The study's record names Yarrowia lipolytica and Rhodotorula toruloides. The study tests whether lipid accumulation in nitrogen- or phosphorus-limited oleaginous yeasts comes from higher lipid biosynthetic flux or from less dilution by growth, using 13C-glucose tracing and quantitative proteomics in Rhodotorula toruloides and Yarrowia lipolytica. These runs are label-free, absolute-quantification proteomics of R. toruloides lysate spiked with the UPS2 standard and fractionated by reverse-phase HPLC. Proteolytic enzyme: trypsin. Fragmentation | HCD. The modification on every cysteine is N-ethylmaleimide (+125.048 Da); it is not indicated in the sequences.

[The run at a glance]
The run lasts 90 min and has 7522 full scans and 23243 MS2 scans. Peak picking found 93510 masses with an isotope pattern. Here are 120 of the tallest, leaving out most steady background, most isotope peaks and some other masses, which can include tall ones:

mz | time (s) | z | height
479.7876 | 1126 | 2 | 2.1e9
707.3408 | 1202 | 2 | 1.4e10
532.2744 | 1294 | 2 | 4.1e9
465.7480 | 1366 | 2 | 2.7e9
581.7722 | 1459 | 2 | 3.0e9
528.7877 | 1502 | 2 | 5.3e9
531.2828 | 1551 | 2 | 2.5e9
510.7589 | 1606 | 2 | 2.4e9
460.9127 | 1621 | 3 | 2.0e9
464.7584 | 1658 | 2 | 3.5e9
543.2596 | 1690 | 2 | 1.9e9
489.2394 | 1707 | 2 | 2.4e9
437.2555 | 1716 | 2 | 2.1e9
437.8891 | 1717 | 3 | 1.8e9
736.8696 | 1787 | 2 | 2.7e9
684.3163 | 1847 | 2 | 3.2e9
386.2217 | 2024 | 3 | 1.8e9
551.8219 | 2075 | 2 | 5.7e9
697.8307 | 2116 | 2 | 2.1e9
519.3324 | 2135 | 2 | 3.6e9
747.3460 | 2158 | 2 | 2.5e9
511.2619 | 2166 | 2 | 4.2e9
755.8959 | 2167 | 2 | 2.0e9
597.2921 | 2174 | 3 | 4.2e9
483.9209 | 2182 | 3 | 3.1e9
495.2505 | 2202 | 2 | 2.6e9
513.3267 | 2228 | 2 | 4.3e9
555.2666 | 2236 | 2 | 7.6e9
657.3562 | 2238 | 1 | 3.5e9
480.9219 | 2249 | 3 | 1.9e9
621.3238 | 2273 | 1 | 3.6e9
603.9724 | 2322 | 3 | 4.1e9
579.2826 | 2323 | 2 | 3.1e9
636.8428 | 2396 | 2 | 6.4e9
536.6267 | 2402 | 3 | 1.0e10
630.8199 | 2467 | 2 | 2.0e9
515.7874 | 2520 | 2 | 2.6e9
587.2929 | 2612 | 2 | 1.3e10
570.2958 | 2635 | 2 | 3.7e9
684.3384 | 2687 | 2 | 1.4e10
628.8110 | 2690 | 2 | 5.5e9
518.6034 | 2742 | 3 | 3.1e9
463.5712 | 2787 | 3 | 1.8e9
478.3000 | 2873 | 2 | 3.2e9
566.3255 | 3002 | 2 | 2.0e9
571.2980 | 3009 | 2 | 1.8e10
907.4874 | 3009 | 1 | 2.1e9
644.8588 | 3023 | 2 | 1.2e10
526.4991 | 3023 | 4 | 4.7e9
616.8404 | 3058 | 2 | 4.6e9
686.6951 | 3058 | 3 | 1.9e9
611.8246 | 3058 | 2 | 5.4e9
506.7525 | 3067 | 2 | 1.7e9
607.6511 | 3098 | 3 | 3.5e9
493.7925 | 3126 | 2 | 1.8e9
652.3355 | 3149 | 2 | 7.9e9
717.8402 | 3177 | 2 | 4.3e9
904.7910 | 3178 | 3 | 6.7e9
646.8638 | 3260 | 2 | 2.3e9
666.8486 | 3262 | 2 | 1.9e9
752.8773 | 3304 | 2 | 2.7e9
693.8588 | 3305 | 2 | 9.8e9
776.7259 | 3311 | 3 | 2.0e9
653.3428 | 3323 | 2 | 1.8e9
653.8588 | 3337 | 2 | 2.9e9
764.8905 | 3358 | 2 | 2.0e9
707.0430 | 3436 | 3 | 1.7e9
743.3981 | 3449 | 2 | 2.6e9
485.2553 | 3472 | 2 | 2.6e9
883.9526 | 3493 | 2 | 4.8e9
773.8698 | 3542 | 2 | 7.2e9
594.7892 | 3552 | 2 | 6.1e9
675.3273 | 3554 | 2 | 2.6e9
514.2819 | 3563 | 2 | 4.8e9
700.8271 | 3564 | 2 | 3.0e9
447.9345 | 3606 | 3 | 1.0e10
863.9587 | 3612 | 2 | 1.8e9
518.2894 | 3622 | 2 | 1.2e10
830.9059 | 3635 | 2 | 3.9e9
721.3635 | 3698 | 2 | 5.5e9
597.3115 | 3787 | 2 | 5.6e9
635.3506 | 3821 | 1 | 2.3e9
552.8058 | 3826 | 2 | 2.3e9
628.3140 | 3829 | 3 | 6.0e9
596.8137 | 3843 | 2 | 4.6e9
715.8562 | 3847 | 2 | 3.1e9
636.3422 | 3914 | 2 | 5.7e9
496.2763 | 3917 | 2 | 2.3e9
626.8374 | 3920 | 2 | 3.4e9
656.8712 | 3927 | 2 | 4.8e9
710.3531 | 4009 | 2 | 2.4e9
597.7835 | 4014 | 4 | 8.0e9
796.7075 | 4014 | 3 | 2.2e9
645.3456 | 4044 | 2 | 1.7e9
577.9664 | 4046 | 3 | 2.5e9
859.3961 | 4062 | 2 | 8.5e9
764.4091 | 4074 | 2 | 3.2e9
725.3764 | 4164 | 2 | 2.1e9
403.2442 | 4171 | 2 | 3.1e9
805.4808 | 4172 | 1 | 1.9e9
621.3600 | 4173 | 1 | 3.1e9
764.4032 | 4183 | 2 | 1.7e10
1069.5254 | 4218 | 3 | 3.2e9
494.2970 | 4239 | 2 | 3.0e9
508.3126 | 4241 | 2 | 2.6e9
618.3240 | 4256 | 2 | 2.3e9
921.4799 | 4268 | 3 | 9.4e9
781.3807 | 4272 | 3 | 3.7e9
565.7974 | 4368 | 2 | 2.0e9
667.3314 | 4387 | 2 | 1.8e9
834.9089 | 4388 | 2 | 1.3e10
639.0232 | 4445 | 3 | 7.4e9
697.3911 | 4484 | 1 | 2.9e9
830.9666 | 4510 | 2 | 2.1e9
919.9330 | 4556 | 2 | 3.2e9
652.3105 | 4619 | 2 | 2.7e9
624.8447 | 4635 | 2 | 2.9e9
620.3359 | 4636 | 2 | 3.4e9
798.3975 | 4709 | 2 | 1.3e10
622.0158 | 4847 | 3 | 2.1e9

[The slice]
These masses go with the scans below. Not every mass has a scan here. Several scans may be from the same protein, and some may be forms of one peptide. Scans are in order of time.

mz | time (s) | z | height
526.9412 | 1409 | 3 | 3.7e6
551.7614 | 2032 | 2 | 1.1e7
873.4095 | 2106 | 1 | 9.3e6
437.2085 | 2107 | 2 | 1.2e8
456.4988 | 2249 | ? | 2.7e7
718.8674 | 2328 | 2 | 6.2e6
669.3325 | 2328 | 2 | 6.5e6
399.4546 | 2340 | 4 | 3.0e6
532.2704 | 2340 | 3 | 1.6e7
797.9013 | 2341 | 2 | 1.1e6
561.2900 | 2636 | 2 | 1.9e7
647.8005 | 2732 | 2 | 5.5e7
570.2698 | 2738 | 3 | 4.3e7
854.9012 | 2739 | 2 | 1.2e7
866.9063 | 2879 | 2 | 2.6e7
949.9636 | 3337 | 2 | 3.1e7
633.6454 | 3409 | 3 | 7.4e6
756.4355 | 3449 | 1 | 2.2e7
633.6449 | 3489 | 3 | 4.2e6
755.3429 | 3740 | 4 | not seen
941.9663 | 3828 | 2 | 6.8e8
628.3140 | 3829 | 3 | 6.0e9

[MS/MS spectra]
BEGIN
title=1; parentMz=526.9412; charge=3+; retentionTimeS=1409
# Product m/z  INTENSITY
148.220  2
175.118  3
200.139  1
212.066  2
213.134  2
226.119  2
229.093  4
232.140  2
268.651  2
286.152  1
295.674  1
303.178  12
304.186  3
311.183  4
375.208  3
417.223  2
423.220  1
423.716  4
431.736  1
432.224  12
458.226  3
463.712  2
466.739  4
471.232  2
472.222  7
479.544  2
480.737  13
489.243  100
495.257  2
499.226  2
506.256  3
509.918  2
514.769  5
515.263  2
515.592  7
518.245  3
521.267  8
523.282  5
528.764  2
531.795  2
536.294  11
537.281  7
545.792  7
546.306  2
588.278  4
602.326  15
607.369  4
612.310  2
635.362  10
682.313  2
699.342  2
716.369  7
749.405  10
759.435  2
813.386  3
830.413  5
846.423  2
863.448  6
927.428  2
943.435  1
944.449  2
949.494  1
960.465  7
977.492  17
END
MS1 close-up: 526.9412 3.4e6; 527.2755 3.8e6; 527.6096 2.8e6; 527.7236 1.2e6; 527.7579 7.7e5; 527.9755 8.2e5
Plausible peptides:
#1 GPRPQVNNNIGEAGR [99%]
Protein: CENP-C homolog (FGENESH: predicted gene_7.229, A0A0K3CGB9)
Assignments:
y1: 175.118
internal PQ: 226.119
internal NN: 229.093
y2: 232.140
b5 2+: 268.651
y3-NH3: 286.152
y3: 303.178
b3: 311.183
b7 2+: 375.208
b8-H2O 2+: 423.220
b8-NH3 2+: 423.716
y4: 432.224
y5-H2O: 471.232
b9-NH3 2+: 480.737
y5: 489.243
p-NH3 3+: 521.267
b5: 536.294
b10-NH3 2+: 537.281
b10 2+: 545.792
y6: 602.326
a6: 607.369
b6: 635.362
y7-NH3: 699.342
y7: 716.369
b7: 749.405
y8-NH3: 813.386
y8: 830.413
b8-NH3: 846.423
b8: 863.448
y9-NH3: 927.428
y9: 944.449
a9: 949.494
b9-NH3: 960.465
b9: 977.492

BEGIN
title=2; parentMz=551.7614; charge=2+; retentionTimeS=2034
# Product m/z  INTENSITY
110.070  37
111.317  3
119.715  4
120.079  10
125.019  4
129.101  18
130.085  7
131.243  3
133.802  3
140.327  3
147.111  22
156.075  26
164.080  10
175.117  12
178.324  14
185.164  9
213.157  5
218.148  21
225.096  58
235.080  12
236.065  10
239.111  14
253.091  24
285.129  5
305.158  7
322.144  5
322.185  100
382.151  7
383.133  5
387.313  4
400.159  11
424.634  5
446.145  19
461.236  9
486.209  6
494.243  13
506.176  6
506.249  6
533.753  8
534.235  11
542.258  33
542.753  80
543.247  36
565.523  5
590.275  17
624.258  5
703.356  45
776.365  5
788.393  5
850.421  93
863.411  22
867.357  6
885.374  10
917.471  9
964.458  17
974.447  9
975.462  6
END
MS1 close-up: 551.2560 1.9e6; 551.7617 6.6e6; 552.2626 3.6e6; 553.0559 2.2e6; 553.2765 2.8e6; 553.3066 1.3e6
Plausible peptides:
#1 DHFLENEAK [99%]
Protein: 6-phosphogluconate dehydrogenase, decarboxylating (AAT19DRAFT_15167, A0A2T0A6H7)
Assignments:
imm H: 110.070
imm F: 120.079
y1-H2O: 129.101
y1-NH3: 130.085
y1: 147.111
y2: 218.148
a2: 225.096
b2-H2O: 235.080
b2: 253.091
b3-H2O: 382.151
b3: 400.159
y4: 461.236
y8 2+: 494.243
p-H2O 2+: 542.753
p-NH3 2+: 543.247
y5: 590.275
y6: 703.356
y7: 850.421
b7-H2O: 867.357
b7: 885.374

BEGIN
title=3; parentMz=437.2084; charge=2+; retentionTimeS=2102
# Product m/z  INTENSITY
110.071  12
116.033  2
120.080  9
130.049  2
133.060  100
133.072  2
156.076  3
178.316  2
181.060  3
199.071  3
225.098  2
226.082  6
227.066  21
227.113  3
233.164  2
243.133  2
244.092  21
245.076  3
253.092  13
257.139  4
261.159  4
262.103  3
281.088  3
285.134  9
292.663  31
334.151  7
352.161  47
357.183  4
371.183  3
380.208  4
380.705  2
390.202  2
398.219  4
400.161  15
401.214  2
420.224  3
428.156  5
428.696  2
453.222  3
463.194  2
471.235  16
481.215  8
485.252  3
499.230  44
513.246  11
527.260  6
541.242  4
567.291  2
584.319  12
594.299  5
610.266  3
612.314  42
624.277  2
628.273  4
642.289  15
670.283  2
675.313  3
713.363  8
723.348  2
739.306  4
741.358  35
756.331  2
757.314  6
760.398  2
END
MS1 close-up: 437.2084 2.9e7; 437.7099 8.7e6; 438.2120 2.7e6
Plausible peptides:
#1 VDHFLEN [90%]
Protein: 6-phosphogluconate dehydrogenase, decarboxylating (AAT19DRAFT_15167, A0A2T0A6H7)
Assignments:
imm H: 110.071
y1-NH3: 116.033
imm F: 120.080
y1: 133.060
internal DH-CO: 225.098
internal FL-CO: 233.164
internal LE: 243.133
y2-H2O: 244.092
y2-NH3: 245.076
internal DH: 253.092
internal HF-CO: 257.139
internal FL: 261.159
y2: 262.103
internal HF: 285.134
b3-H2O: 334.151
b3: 352.161
b6 2+: 371.183
internal FLE: 390.202
internal HFL: 398.219
internal DHF: 400.161
p-NH3 2+: 428.696
a4: 471.235
b4-H2O: 481.215
b4: 499.230
internal DHFL: 513.246
internal HFLE: 527.260
a5: 584.319
b5-H2O: 594.299
b5: 612.314
y5-NH3: 642.289
a6: 713.363
b6-H2O: 723.348
b6: 741.358
y6-H2O: 756.331
y6-NH3: 757.314

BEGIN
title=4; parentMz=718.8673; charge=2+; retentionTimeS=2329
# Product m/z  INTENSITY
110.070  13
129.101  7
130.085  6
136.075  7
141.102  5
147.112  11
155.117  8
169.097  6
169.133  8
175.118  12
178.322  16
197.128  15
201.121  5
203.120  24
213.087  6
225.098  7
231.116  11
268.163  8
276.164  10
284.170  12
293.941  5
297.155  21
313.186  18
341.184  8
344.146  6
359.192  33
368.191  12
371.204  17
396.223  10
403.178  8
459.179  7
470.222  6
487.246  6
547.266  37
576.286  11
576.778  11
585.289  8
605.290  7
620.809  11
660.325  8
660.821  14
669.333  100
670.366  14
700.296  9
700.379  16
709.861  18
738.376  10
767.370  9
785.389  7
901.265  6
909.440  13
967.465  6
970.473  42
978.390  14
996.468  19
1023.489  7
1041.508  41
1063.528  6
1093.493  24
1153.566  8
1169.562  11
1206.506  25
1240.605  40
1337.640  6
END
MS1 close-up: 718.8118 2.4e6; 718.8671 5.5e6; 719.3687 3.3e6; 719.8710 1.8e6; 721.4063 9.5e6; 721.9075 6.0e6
Plausible peptides:
#1 VPAQAGQDWLSHK [99%]
Protein: Coronin (FGENESH: predicted gene_3.247, A0A0K3CBL6)
Assignments:
imm H: 110.070
y1-H2O: 129.101
y1-NH3: 130.085
internal PA-CO: 141.102
y1: 147.112
internal PA: 169.097
a2: 169.133
b2: 197.128
internal LS: 201.121
internal SH: 225.098
b3: 268.163
y2: 284.170
internal PAQ: 297.155
internal PAQA: 368.191
y3: 371.204
b4: 396.223
y10-H2O 2+: 576.286
y10-NH3 2+: 576.778
y10 2+: 585.289
y11 2+: 620.809
y12-H2O 2+: 660.325
y12-NH3 2+: 660.821
y12 2+: 669.333
y5: 670.366
p-H2O 2+: 709.861
b8: 767.370
y6: 785.389
y8: 970.473
y9-H2O: 1023.489
y9: 1041.508
b11: 1153.566
y10: 1169.562
y11: 1240.605
y12: 1337.640

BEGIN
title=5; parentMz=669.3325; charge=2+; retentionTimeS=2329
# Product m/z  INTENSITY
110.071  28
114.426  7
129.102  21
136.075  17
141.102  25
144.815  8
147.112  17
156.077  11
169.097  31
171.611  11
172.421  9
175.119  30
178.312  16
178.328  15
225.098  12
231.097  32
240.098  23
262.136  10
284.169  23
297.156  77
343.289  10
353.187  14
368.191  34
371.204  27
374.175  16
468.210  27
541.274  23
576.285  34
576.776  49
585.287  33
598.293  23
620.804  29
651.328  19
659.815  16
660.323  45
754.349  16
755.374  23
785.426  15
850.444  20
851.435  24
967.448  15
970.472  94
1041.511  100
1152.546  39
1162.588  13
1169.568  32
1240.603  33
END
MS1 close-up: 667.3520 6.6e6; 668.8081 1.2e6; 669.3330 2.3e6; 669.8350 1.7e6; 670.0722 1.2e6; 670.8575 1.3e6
Compared with scan 4, the neutral mass is about 99.07 Da lighter. The two peak together, so the shorter may have broken off the longer in the ion source. The peaks in common include that scan's y2, y3, y8, y9, y10, y10 2+, y11 and y11 2+. Moved by the same mass: scan 4's b3 to 169.097 (b2 here), b4 to 297.156 (b3 here).
Plausible peptides:
#1 PAQAGQDWLSHK [99%]
Protein: Coronin (FGENESH: predicted gene_3.247, A0A0K3CBL6)
Assignments:
imm H: 110.071
y1-H2O: 129.102
a2: 141.102
y1: 147.112
b2: 169.097
internal SH: 225.098
y2: 284.169
b3: 297.156
y3-H2O: 353.187
b4: 368.191
y3: 371.204
y10-H2O 2+: 576.285
y10-NH3 2+: 576.776
y10 2+: 585.287
y11 2+: 620.804
p-H2O 2+: 660.323
b9: 967.448
y8: 970.472
y9: 1041.511
y10-NH3: 1152.546
y10: 1169.568
y11: 1240.603

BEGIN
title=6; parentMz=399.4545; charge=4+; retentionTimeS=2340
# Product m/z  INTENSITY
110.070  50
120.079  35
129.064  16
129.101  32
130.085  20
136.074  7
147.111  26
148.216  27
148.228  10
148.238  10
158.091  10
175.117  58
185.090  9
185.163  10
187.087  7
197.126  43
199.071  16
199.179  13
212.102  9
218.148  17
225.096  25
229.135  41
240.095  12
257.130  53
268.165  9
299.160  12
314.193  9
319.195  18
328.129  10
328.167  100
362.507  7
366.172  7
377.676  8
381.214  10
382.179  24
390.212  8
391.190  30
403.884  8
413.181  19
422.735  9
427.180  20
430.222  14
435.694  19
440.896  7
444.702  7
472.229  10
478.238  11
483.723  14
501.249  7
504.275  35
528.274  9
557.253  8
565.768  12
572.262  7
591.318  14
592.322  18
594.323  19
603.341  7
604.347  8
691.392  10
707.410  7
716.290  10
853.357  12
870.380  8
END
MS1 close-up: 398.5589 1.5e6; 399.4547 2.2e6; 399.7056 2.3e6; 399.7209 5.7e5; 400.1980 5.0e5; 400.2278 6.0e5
Plausible peptides:
#1 EQQHLDHLFQTAK [95%]
Protein: a variant or close relative of Coronin (FGENESH: predicted gene_3.247, A0A0K3CBL6)
Assignments:
imm H: 110.070
imm F: 120.079
y1-H2O: 129.101
y1-NH3: 130.085
y1: 147.111
y2: 218.148
b2-H2O: 240.095
y3: 319.195
y10 3+: 403.884
y7 2+: 422.735
y4-NH3: 430.222
b7-H2O 2+: 435.694
b7 2+: 444.702
b8 2+: 501.249
y9-NH3 2+: 528.274
b9-H2O 2+: 565.768
y5: 594.323
y6: 707.410
b7-H2O: 870.380

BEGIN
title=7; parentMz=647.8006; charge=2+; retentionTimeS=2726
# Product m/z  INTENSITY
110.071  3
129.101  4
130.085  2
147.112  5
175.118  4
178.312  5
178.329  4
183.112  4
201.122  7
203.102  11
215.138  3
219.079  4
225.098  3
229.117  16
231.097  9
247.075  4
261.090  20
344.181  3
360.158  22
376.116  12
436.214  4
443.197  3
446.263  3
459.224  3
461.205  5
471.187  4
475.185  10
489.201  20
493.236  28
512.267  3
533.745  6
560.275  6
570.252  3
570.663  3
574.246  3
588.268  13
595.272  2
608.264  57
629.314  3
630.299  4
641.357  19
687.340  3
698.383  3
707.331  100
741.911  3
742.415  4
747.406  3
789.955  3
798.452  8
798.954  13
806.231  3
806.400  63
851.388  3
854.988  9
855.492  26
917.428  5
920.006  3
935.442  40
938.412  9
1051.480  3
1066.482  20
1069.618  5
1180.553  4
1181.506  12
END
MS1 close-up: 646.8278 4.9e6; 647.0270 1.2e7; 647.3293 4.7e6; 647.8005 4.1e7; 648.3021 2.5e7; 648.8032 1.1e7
Plausible peptides:
#1 LDMEVVDGSSSR [99%]
Protein: Coronin (FGENESH: predicted gene_3.247, A0A0K3CBL6)
Assignments:
y1: 175.118
a2: 201.122
internal DM-CO: 219.079
b2: 229.117
internal DM: 247.075
internal ME: 261.090
b3: 360.158
internal DME: 376.116
y4: 436.214
internal MEVV: 459.224
a4: 461.205
b4-H2O: 471.187
internal DMEV: 475.185
b4: 489.201
y5: 493.236
y10 2+: 533.745
a5: 560.275
b5-H2O: 570.252
b5: 588.268
y6: 608.264
b6: 687.340
y7: 707.331
y8: 806.400
y9-H2O: 917.428
y9: 935.442
y10: 1066.482
y11: 1181.506

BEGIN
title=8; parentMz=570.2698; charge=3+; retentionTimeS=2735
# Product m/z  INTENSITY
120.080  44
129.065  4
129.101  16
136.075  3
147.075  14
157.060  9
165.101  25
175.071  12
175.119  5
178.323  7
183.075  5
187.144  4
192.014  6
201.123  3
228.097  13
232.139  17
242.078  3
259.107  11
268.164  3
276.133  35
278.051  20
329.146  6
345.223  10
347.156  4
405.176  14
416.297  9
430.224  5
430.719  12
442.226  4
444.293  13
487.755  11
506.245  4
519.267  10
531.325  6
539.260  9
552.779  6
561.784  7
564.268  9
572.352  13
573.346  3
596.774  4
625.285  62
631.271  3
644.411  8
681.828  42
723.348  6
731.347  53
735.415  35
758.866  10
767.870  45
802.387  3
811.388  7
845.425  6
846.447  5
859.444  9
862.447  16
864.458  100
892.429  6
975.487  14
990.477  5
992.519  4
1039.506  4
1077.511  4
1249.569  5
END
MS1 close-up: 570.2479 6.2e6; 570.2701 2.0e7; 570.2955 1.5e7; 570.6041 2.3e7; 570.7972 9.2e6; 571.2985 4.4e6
Plausible peptides:
#1 SSATLGDSMKPDAWSR [99%]
Protein: Coronin (FGENESH: predicted gene_3.247, A0A0K3CBL6)
Assignments:
a2: 147.075
b2-H2O: 157.060
b2: 175.071
y1: 175.119
b3-H2O: 228.097
b4-H2O: 329.146
b4: 347.156
y7 2+: 430.224
b5-H2O: 442.226
y4: 519.267
y9 2+: 539.260
p-H2O 3+: 564.268
y10 2+: 596.774
y11 2+: 625.285
y12 2+: 681.828
y13-H2O 2+: 723.348
y6: 731.347
y14-H2O 2+: 758.866
y14 2+: 767.870
y15-H2O 2+: 802.387
y15 2+: 811.388
y7: 859.444
y8: 990.477
y9: 1077.511
y11: 1249.569
Apparently also in the isolation window: FQEYQVIGR, charge 2, m/z 570.30; its peaks: y2 232.139, b2 276.133, y3 345.223, b3 405.176, y4 444.293, y5 572.352, y6 735.415, y7 864.458, y8 992.519

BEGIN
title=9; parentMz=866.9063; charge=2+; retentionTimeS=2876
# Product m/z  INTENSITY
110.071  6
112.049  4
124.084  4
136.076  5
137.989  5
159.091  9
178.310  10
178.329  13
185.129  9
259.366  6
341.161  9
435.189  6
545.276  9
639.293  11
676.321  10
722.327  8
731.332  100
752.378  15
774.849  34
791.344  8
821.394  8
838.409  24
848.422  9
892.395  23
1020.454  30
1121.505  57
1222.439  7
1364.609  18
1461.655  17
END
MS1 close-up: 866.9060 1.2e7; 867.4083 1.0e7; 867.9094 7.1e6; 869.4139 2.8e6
Plausible peptides:
#1 AISPGWTQTDMGNAGAR [99%]
Protein: Aflatoxin biosynthesis ketoreductase nor-1 (AAT19DRAFT_9464, A0A2T0A2A5)
Assignments:
imm W: 159.091
b2: 185.129
internal PGW: 341.161
y6: 545.276
y7: 676.321
y14-H2O 2+: 722.327
y14 2+: 731.332
y15 2+: 774.849
y8: 791.344
y9: 892.395
y10: 1020.454
y11: 1121.505
y13: 1364.609
y14: 1461.655

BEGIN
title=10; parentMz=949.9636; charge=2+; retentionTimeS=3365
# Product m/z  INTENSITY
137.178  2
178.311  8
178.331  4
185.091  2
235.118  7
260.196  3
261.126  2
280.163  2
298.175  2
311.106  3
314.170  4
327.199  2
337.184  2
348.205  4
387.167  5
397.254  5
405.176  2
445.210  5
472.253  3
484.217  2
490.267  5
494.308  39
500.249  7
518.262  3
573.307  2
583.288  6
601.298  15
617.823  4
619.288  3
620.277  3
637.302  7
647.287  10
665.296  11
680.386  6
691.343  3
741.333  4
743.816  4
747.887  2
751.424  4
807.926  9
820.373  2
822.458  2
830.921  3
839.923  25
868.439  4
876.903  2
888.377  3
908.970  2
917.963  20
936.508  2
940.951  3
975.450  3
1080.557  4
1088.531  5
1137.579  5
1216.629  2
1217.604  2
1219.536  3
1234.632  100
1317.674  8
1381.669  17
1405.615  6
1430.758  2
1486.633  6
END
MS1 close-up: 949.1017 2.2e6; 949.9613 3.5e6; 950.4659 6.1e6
Plausible peptides:
#1 YGPSLM[Oxidation]PGGSNAAWPHIK [99%]
Protein: 6-phosphogluconate dehydrogenase, decarboxylating (AAT19DRAFT_15167, A0A2T0A6H7)
Assignments:
internal PS: 185.091
internal PH: 235.118
y2: 260.196
internal LM[Oxidation]: 261.126
internal PSL-H2O: 280.163
internal PSL: 298.175
internal PHI: 348.205
b4-H2O: 387.167
y3: 397.254
b4: 405.176
internal PSLM[Oxidation]: 445.210
internal PGGSNA: 484.217
a5: 490.267
y4: 494.308
b5-H2O: 500.249
b5: 518.262
b6-CH4SO: 601.298
y12 2+: 617.823
a6: 637.302
b6-H2O: 647.287
b6: 665.296
y5: 680.386
y13 2+: 691.343
y14 2+: 747.887
y6: 751.424
y16-CH4SO 2+: 807.926
b16 2+: 820.373
y7: 822.458
y16-H2O 2+: 830.921
y16 2+: 839.923
y17 2+: 868.439
b17 2+: 876.903
p-CH4SO 2+: 917.963
y8: 936.508
p-H2O 2+: 940.951
y10: 1080.557
y11: 1137.579
y12-H2O: 1216.629
y12-NH3: 1217.604
b13: 1219.536
y12: 1234.632
y13-CH4SO: 1317.674
y13: 1381.669
b14: 1405.615
y14-CH4SO: 1430.758

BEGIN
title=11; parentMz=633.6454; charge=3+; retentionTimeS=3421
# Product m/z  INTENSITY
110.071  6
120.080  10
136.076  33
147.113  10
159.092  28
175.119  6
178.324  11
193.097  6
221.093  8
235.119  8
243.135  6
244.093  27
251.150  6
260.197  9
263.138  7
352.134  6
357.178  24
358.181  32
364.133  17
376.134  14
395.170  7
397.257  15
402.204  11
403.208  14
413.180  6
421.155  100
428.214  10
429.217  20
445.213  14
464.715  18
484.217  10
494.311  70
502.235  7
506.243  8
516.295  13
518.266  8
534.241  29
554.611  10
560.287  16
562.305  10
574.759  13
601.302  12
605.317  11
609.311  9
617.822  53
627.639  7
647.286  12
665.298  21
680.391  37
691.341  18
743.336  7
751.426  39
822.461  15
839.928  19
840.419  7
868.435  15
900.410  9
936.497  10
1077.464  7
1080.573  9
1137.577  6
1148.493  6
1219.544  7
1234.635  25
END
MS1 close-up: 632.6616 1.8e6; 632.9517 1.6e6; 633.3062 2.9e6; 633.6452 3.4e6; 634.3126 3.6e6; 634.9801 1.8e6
The same neutral mass as scan 10, in a different charge state. Shared peaks include scan 10's y8, y10, y11, y12, y12 2+, y13 2+, y16 2+ and y17 2+.
Plausible peptides:
#1 YGPSLM[Oxidation]PGGSNAAWPHIK [99%]
Protein: 6-phosphogluconate dehydrogenase, decarboxylating (AAT19DRAFT_15167, A0A2T0A6H7)
Assignments:
imm H: 110.071
imm Y: 136.076
y1: 147.113
imm W: 159.092
a2: 193.097
b2: 221.093
internal PH: 235.119
internal HI: 251.150
y2: 260.197
internal LM[Oxidation]P: 358.181
y3: 397.257
internal PGGSN: 413.180
internal PSLM[Oxidation]: 445.213
internal PGGSNA: 484.217
y4: 494.311
b5: 518.266
y11-H2O 2+: 560.287
b6-CH4SO: 601.302
y12-NH3 2+: 609.311
y12 2+: 617.822
p-H2O 3+: 627.639
b6-H2O: 647.286
b6: 665.298
y5: 680.391
y13 2+: 691.341
y6: 751.426
y7: 822.461
y16 2+: 839.928
y17 2+: 868.435
y8: 936.497
b11: 1077.464
y10: 1080.573
y11: 1137.577
b12: 1148.493
b13: 1219.544
y12: 1234.635

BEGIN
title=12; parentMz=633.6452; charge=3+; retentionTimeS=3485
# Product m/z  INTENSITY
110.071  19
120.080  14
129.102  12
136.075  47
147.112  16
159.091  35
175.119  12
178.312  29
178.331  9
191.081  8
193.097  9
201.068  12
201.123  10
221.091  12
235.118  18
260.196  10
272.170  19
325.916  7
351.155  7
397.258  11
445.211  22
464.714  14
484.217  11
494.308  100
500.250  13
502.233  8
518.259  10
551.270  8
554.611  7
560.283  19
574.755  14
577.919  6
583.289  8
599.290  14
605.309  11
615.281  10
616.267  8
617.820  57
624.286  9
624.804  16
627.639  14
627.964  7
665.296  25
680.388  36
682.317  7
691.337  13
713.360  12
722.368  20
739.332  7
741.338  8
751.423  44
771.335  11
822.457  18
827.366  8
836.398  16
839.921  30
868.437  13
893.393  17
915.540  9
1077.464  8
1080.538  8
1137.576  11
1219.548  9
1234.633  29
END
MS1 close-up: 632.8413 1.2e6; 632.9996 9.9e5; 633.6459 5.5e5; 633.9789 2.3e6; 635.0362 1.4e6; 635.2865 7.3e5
The same precursor as scan 11. Shared peaks include that scan's y6, y7, y11, y12, y12 2+, y13 2+, y16 2+ and y17 2+.
Plausible peptides:
#1 YGPSLM[Oxidation]PGGSNAAWPHIK [99%]
Protein: 6-phosphogluconate dehydrogenase, decarboxylating (AAT19DRAFT_15167, A0A2T0A6H7)
Assignments:
imm H: 110.071
y1-H2O: 129.102
imm Y: 136.075
y1: 147.112
imm W: 159.091
a2: 193.097
internal SL: 201.123
b2: 221.091
internal PH: 235.118
y2: 260.196
y3: 397.258
internal PSLM[Oxidation]: 445.211
internal PGGSNA: 484.217
y4: 494.308
b5-H2O: 500.250
b5: 518.259
y11-H2O 2+: 560.283
y12 2+: 617.820
p-H2O 3+: 627.639
p-NH3 3+: 627.964
b6: 665.296
y5: 680.388
y13 2+: 691.337
y6: 751.423
y7: 822.457
y16 2+: 839.921
y17 2+: 868.437
b11: 1077.464
y11: 1137.576
b13: 1219.548
y12: 1234.633

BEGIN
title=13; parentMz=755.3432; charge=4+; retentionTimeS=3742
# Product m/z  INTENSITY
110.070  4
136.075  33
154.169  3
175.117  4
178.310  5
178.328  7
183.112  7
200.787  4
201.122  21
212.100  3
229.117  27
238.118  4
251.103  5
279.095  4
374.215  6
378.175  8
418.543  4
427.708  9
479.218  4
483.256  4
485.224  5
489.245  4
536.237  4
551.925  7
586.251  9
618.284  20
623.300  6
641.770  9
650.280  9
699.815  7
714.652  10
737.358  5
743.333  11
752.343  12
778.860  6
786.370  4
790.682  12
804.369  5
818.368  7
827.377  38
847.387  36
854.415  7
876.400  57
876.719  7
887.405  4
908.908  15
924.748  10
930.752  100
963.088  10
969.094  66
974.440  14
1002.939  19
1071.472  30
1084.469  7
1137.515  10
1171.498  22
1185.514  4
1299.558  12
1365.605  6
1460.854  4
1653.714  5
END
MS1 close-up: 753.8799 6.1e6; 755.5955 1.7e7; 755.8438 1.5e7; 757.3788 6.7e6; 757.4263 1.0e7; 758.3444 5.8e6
Plausible peptides:
#1 IDYSGLDIHGMYPASVQSDDVHEDAQR [99%]
Protein: Peptide hydrolase (FGENESH: predicted gene_2.477, A0A0K3C9W7)
Assignments:
imm H: 110.070
imm Y: 136.075
y1: 175.117
a2: 201.122
b2: 229.117
internal YS: 251.103
y3: 374.215
y6 2+: 378.175
y7 2+: 427.708
b4: 479.218
internal PASVQ: 483.256
y8 2+: 485.224
y4: 489.245
b5: 536.237
y15 3+: 551.925
y10 2+: 586.251
y5: 618.284
y11-NH3 2+: 641.770
y11 2+: 650.280
y12 2+: 699.815
y19 3+: 714.652
y13 2+: 743.333
y20 3+: 752.343
y14 2+: 778.860
y21 3+: 790.682
y15-H2O 2+: 818.368
y15 2+: 827.377
y23 3+: 847.387
y7: 854.415
y24 3+: 876.400
y16 2+: 908.908
y25 3+: 930.752
y26 3+: 969.094
y17 2+: 974.440
y18 2+: 1002.939
y19 2+: 1071.472
y9: 1084.469
y10: 1171.498
y21 2+: 1185.514
y11: 1299.558
b12: 1365.605

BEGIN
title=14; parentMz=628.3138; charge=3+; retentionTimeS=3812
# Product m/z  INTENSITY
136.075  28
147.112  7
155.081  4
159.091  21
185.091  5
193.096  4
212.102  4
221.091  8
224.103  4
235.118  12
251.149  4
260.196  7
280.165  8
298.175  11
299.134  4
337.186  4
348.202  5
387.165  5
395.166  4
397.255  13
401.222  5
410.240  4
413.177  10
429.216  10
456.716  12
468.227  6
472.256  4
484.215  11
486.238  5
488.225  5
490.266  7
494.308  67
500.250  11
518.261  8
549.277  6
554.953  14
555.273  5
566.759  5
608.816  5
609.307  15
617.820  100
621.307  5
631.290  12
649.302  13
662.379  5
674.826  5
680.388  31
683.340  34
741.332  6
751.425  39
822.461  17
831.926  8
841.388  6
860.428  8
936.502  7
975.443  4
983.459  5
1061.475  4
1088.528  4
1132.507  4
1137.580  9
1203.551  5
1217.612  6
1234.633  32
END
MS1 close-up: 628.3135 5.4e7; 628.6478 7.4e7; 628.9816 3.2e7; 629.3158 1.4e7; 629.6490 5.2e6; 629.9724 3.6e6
Relative to scan 10, this peptide measures about 15.99 Da lighter. The peaks in common include that scan's y4, y5, y6, y7, y8, y11, y12 and y12 2+. Moved by the same mass, divided by the ion's charge: that scan's b6 to 649.302, b13 to 1203.551, y13 2+ to 683.340, y16 2+ to 831.926, y17 2+ to 860.428.
Plausible peptides:
#1 YGPSLMPGGSNAAWPHIK [99%]
Protein: 6-phosphogluconate dehydrogenase, decarboxylating (AAT19DRAFT_15167, A0A2T0A6H7)
Assignments:
imm Y: 136.075
y1: 147.112
internal GP: 155.081
imm W: 159.091
internal PS: 185.091
a2: 193.096
internal PGG: 212.102
b2: 221.091
internal PH: 235.118
internal HI: 251.149
y2: 260.196
internal PSL-H2O: 280.165
internal PSL: 298.175
internal PGGS: 299.134
internal PHI: 348.202
b4-H2O: 387.165
y3: 397.255
internal PGGSN: 413.177
internal PSLM: 429.216
internal PGGSNA: 484.215
a5: 490.266
y4: 494.308
b5-H2O: 500.250
b5: 518.261
y16 3+: 554.953
y12-H2O 2+: 608.816
y12-NH3 2+: 609.307
y12 2+: 617.820
a6: 621.307
b6-H2O: 631.290
b6: 649.302
y13-NH3 2+: 674.826
y5: 680.388
y13 2+: 683.340
y6: 751.425
y7: 822.461
y16 2+: 831.926
y17 2+: 860.428
y8: 936.502
b11: 1061.475
b12: 1132.507
y11: 1137.580
b13: 1203.551
y12-NH3: 1217.612
y12: 1234.633

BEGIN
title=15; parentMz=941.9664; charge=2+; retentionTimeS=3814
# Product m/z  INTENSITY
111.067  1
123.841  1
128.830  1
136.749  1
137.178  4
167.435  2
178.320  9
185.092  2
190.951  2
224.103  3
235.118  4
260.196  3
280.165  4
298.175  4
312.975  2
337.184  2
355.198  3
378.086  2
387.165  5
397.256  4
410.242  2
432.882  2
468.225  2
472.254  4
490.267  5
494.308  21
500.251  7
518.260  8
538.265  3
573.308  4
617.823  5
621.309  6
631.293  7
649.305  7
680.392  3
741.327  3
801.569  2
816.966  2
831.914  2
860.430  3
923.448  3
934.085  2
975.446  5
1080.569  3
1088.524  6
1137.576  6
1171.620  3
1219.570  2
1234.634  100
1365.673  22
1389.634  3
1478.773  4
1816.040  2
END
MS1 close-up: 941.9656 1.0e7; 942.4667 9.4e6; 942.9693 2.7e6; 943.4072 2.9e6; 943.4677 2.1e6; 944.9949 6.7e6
The same neutral mass as scan 14, at another charge and at about the same time. The peaks in common include scan 14's y3, y4, y5, y11, y12, y12 2+, y16 2+ and y17 2+.
Plausible peptides:
#1 YGPSLMPGGSNAAWPHIK [99%]
Protein: 6-phosphogluconate dehydrogenase, decarboxylating (AAT19DRAFT_15167, A0A2T0A6H7)
Assignments:
internal PS: 185.092
internal PH: 235.118
y2: 260.196
internal PSL-H2O: 280.165
internal PSL: 298.175
internal GPSL: 355.198
b4-H2O: 387.165
y3: 397.256
a5: 490.267
y4: 494.308
b5-H2O: 500.251
b5: 518.260
y12 2+: 617.823
a6: 621.309
b6-H2O: 631.293
b6: 649.305
y5: 680.392
y16 2+: 831.914
y17 2+: 860.430
y10: 1080.569
y11: 1137.576
y12: 1234.634
y13: 1365.673
b14: 1389.634
y14: 1478.773

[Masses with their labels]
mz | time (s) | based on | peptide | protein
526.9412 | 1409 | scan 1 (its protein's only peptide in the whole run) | GPRPQVNNNIGEAGR | CENP-C homolog (A0A0K3CGB9) (rests on one peptide)
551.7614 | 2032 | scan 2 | DHFLENEAK | 6-phosphogluconate dehydrogenase, decarboxylating (A0A2T0A6H7)
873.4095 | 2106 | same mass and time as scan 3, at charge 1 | VDHFLEN | 6-phosphogluconate dehydrogenase, decarboxylating (A0A2T0A6H7)
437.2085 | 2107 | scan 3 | VDHFLEN | 6-phosphogluconate dehydrogenase, decarboxylating (A0A2T0A6H7)
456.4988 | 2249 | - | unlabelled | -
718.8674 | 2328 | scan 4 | VPAQAGQDWLSHK | Coronin (A0A0K3CBL6)
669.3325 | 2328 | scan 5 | PAQAGQDWLSHK | Coronin (A0A0K3CBL6)
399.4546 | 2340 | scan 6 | EQQHLDHLFQTAK | a variant or close relative of Coronin (A0A0K3CBL6)
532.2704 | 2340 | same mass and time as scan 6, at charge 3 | EQQHLDHLFQTAK | a variant or close relative of Coronin (A0A0K3CBL6)
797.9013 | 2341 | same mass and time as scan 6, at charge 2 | EQQHLDHLFQTAK | a variant or close relative of Coronin (A0A0K3CBL6)
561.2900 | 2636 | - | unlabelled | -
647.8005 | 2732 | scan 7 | LDMEVVDGSSSR | Coronin (A0A0K3CBL6)
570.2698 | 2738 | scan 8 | SSATLGDSMKPDAWSR | Coronin (A0A0K3CBL6)
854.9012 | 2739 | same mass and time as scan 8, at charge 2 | SSATLGDSMKPDAWSR | Coronin (A0A0K3CBL6)
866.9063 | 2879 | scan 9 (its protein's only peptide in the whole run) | AISPGWTQTDMGNAGAR | Aflatoxin biosynthesis ketoreductase nor-1 (A0A2T0A2A5) (rests on one peptide)
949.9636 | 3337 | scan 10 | YGPSLM[Oxidation]PGGSNAAWPHIK | 6-phosphogluconate dehydrogenase, decarboxylating (A0A2T0A6H7)
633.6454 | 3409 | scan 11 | YGPSLM[Oxidation]PGGSNAAWPHIK | 6-phosphogluconate dehydrogenase, decarboxylating (A0A2T0A6H7)
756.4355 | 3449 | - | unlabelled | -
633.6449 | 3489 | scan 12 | YGPSLM[Oxidation]PGGSNAAWPHIK | 6-phosphogluconate dehydrogenase, decarboxylating (A0A2T0A6H7)
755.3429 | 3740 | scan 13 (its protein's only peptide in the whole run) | IDYSGLDIHGMYPASVQSDDVHEDAQR | Peptide hydrolase (A0A0K3C9W7) (rests on one peptide)
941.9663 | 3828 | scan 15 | YGPSLMPGGSNAAWPHIK | 6-phosphogluconate dehydrogenase, decarboxylating (A0A2T0A6H7)
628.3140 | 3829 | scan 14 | YGPSLMPGGSNAAWPHIK | 6-phosphogluconate dehydrogenase, decarboxylating (A0A2T0A6H7)

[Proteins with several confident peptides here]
- Scans 2, 3, 10, 11, 12, 14 and 15: 3 peptides of 6-phosphogluconate dehydrogenase, decarboxylating (AAT19DRAFT_15167, A0A2T0A6H7). These scans cover residues 41-50 and 139-156 of its 491 residues.
- Scans 4, 5, 6, 7 and 8: 5 peptides of Coronin (FGENESH: predicted gene_3.247, A0A0K3CBL6) or of its close relatives.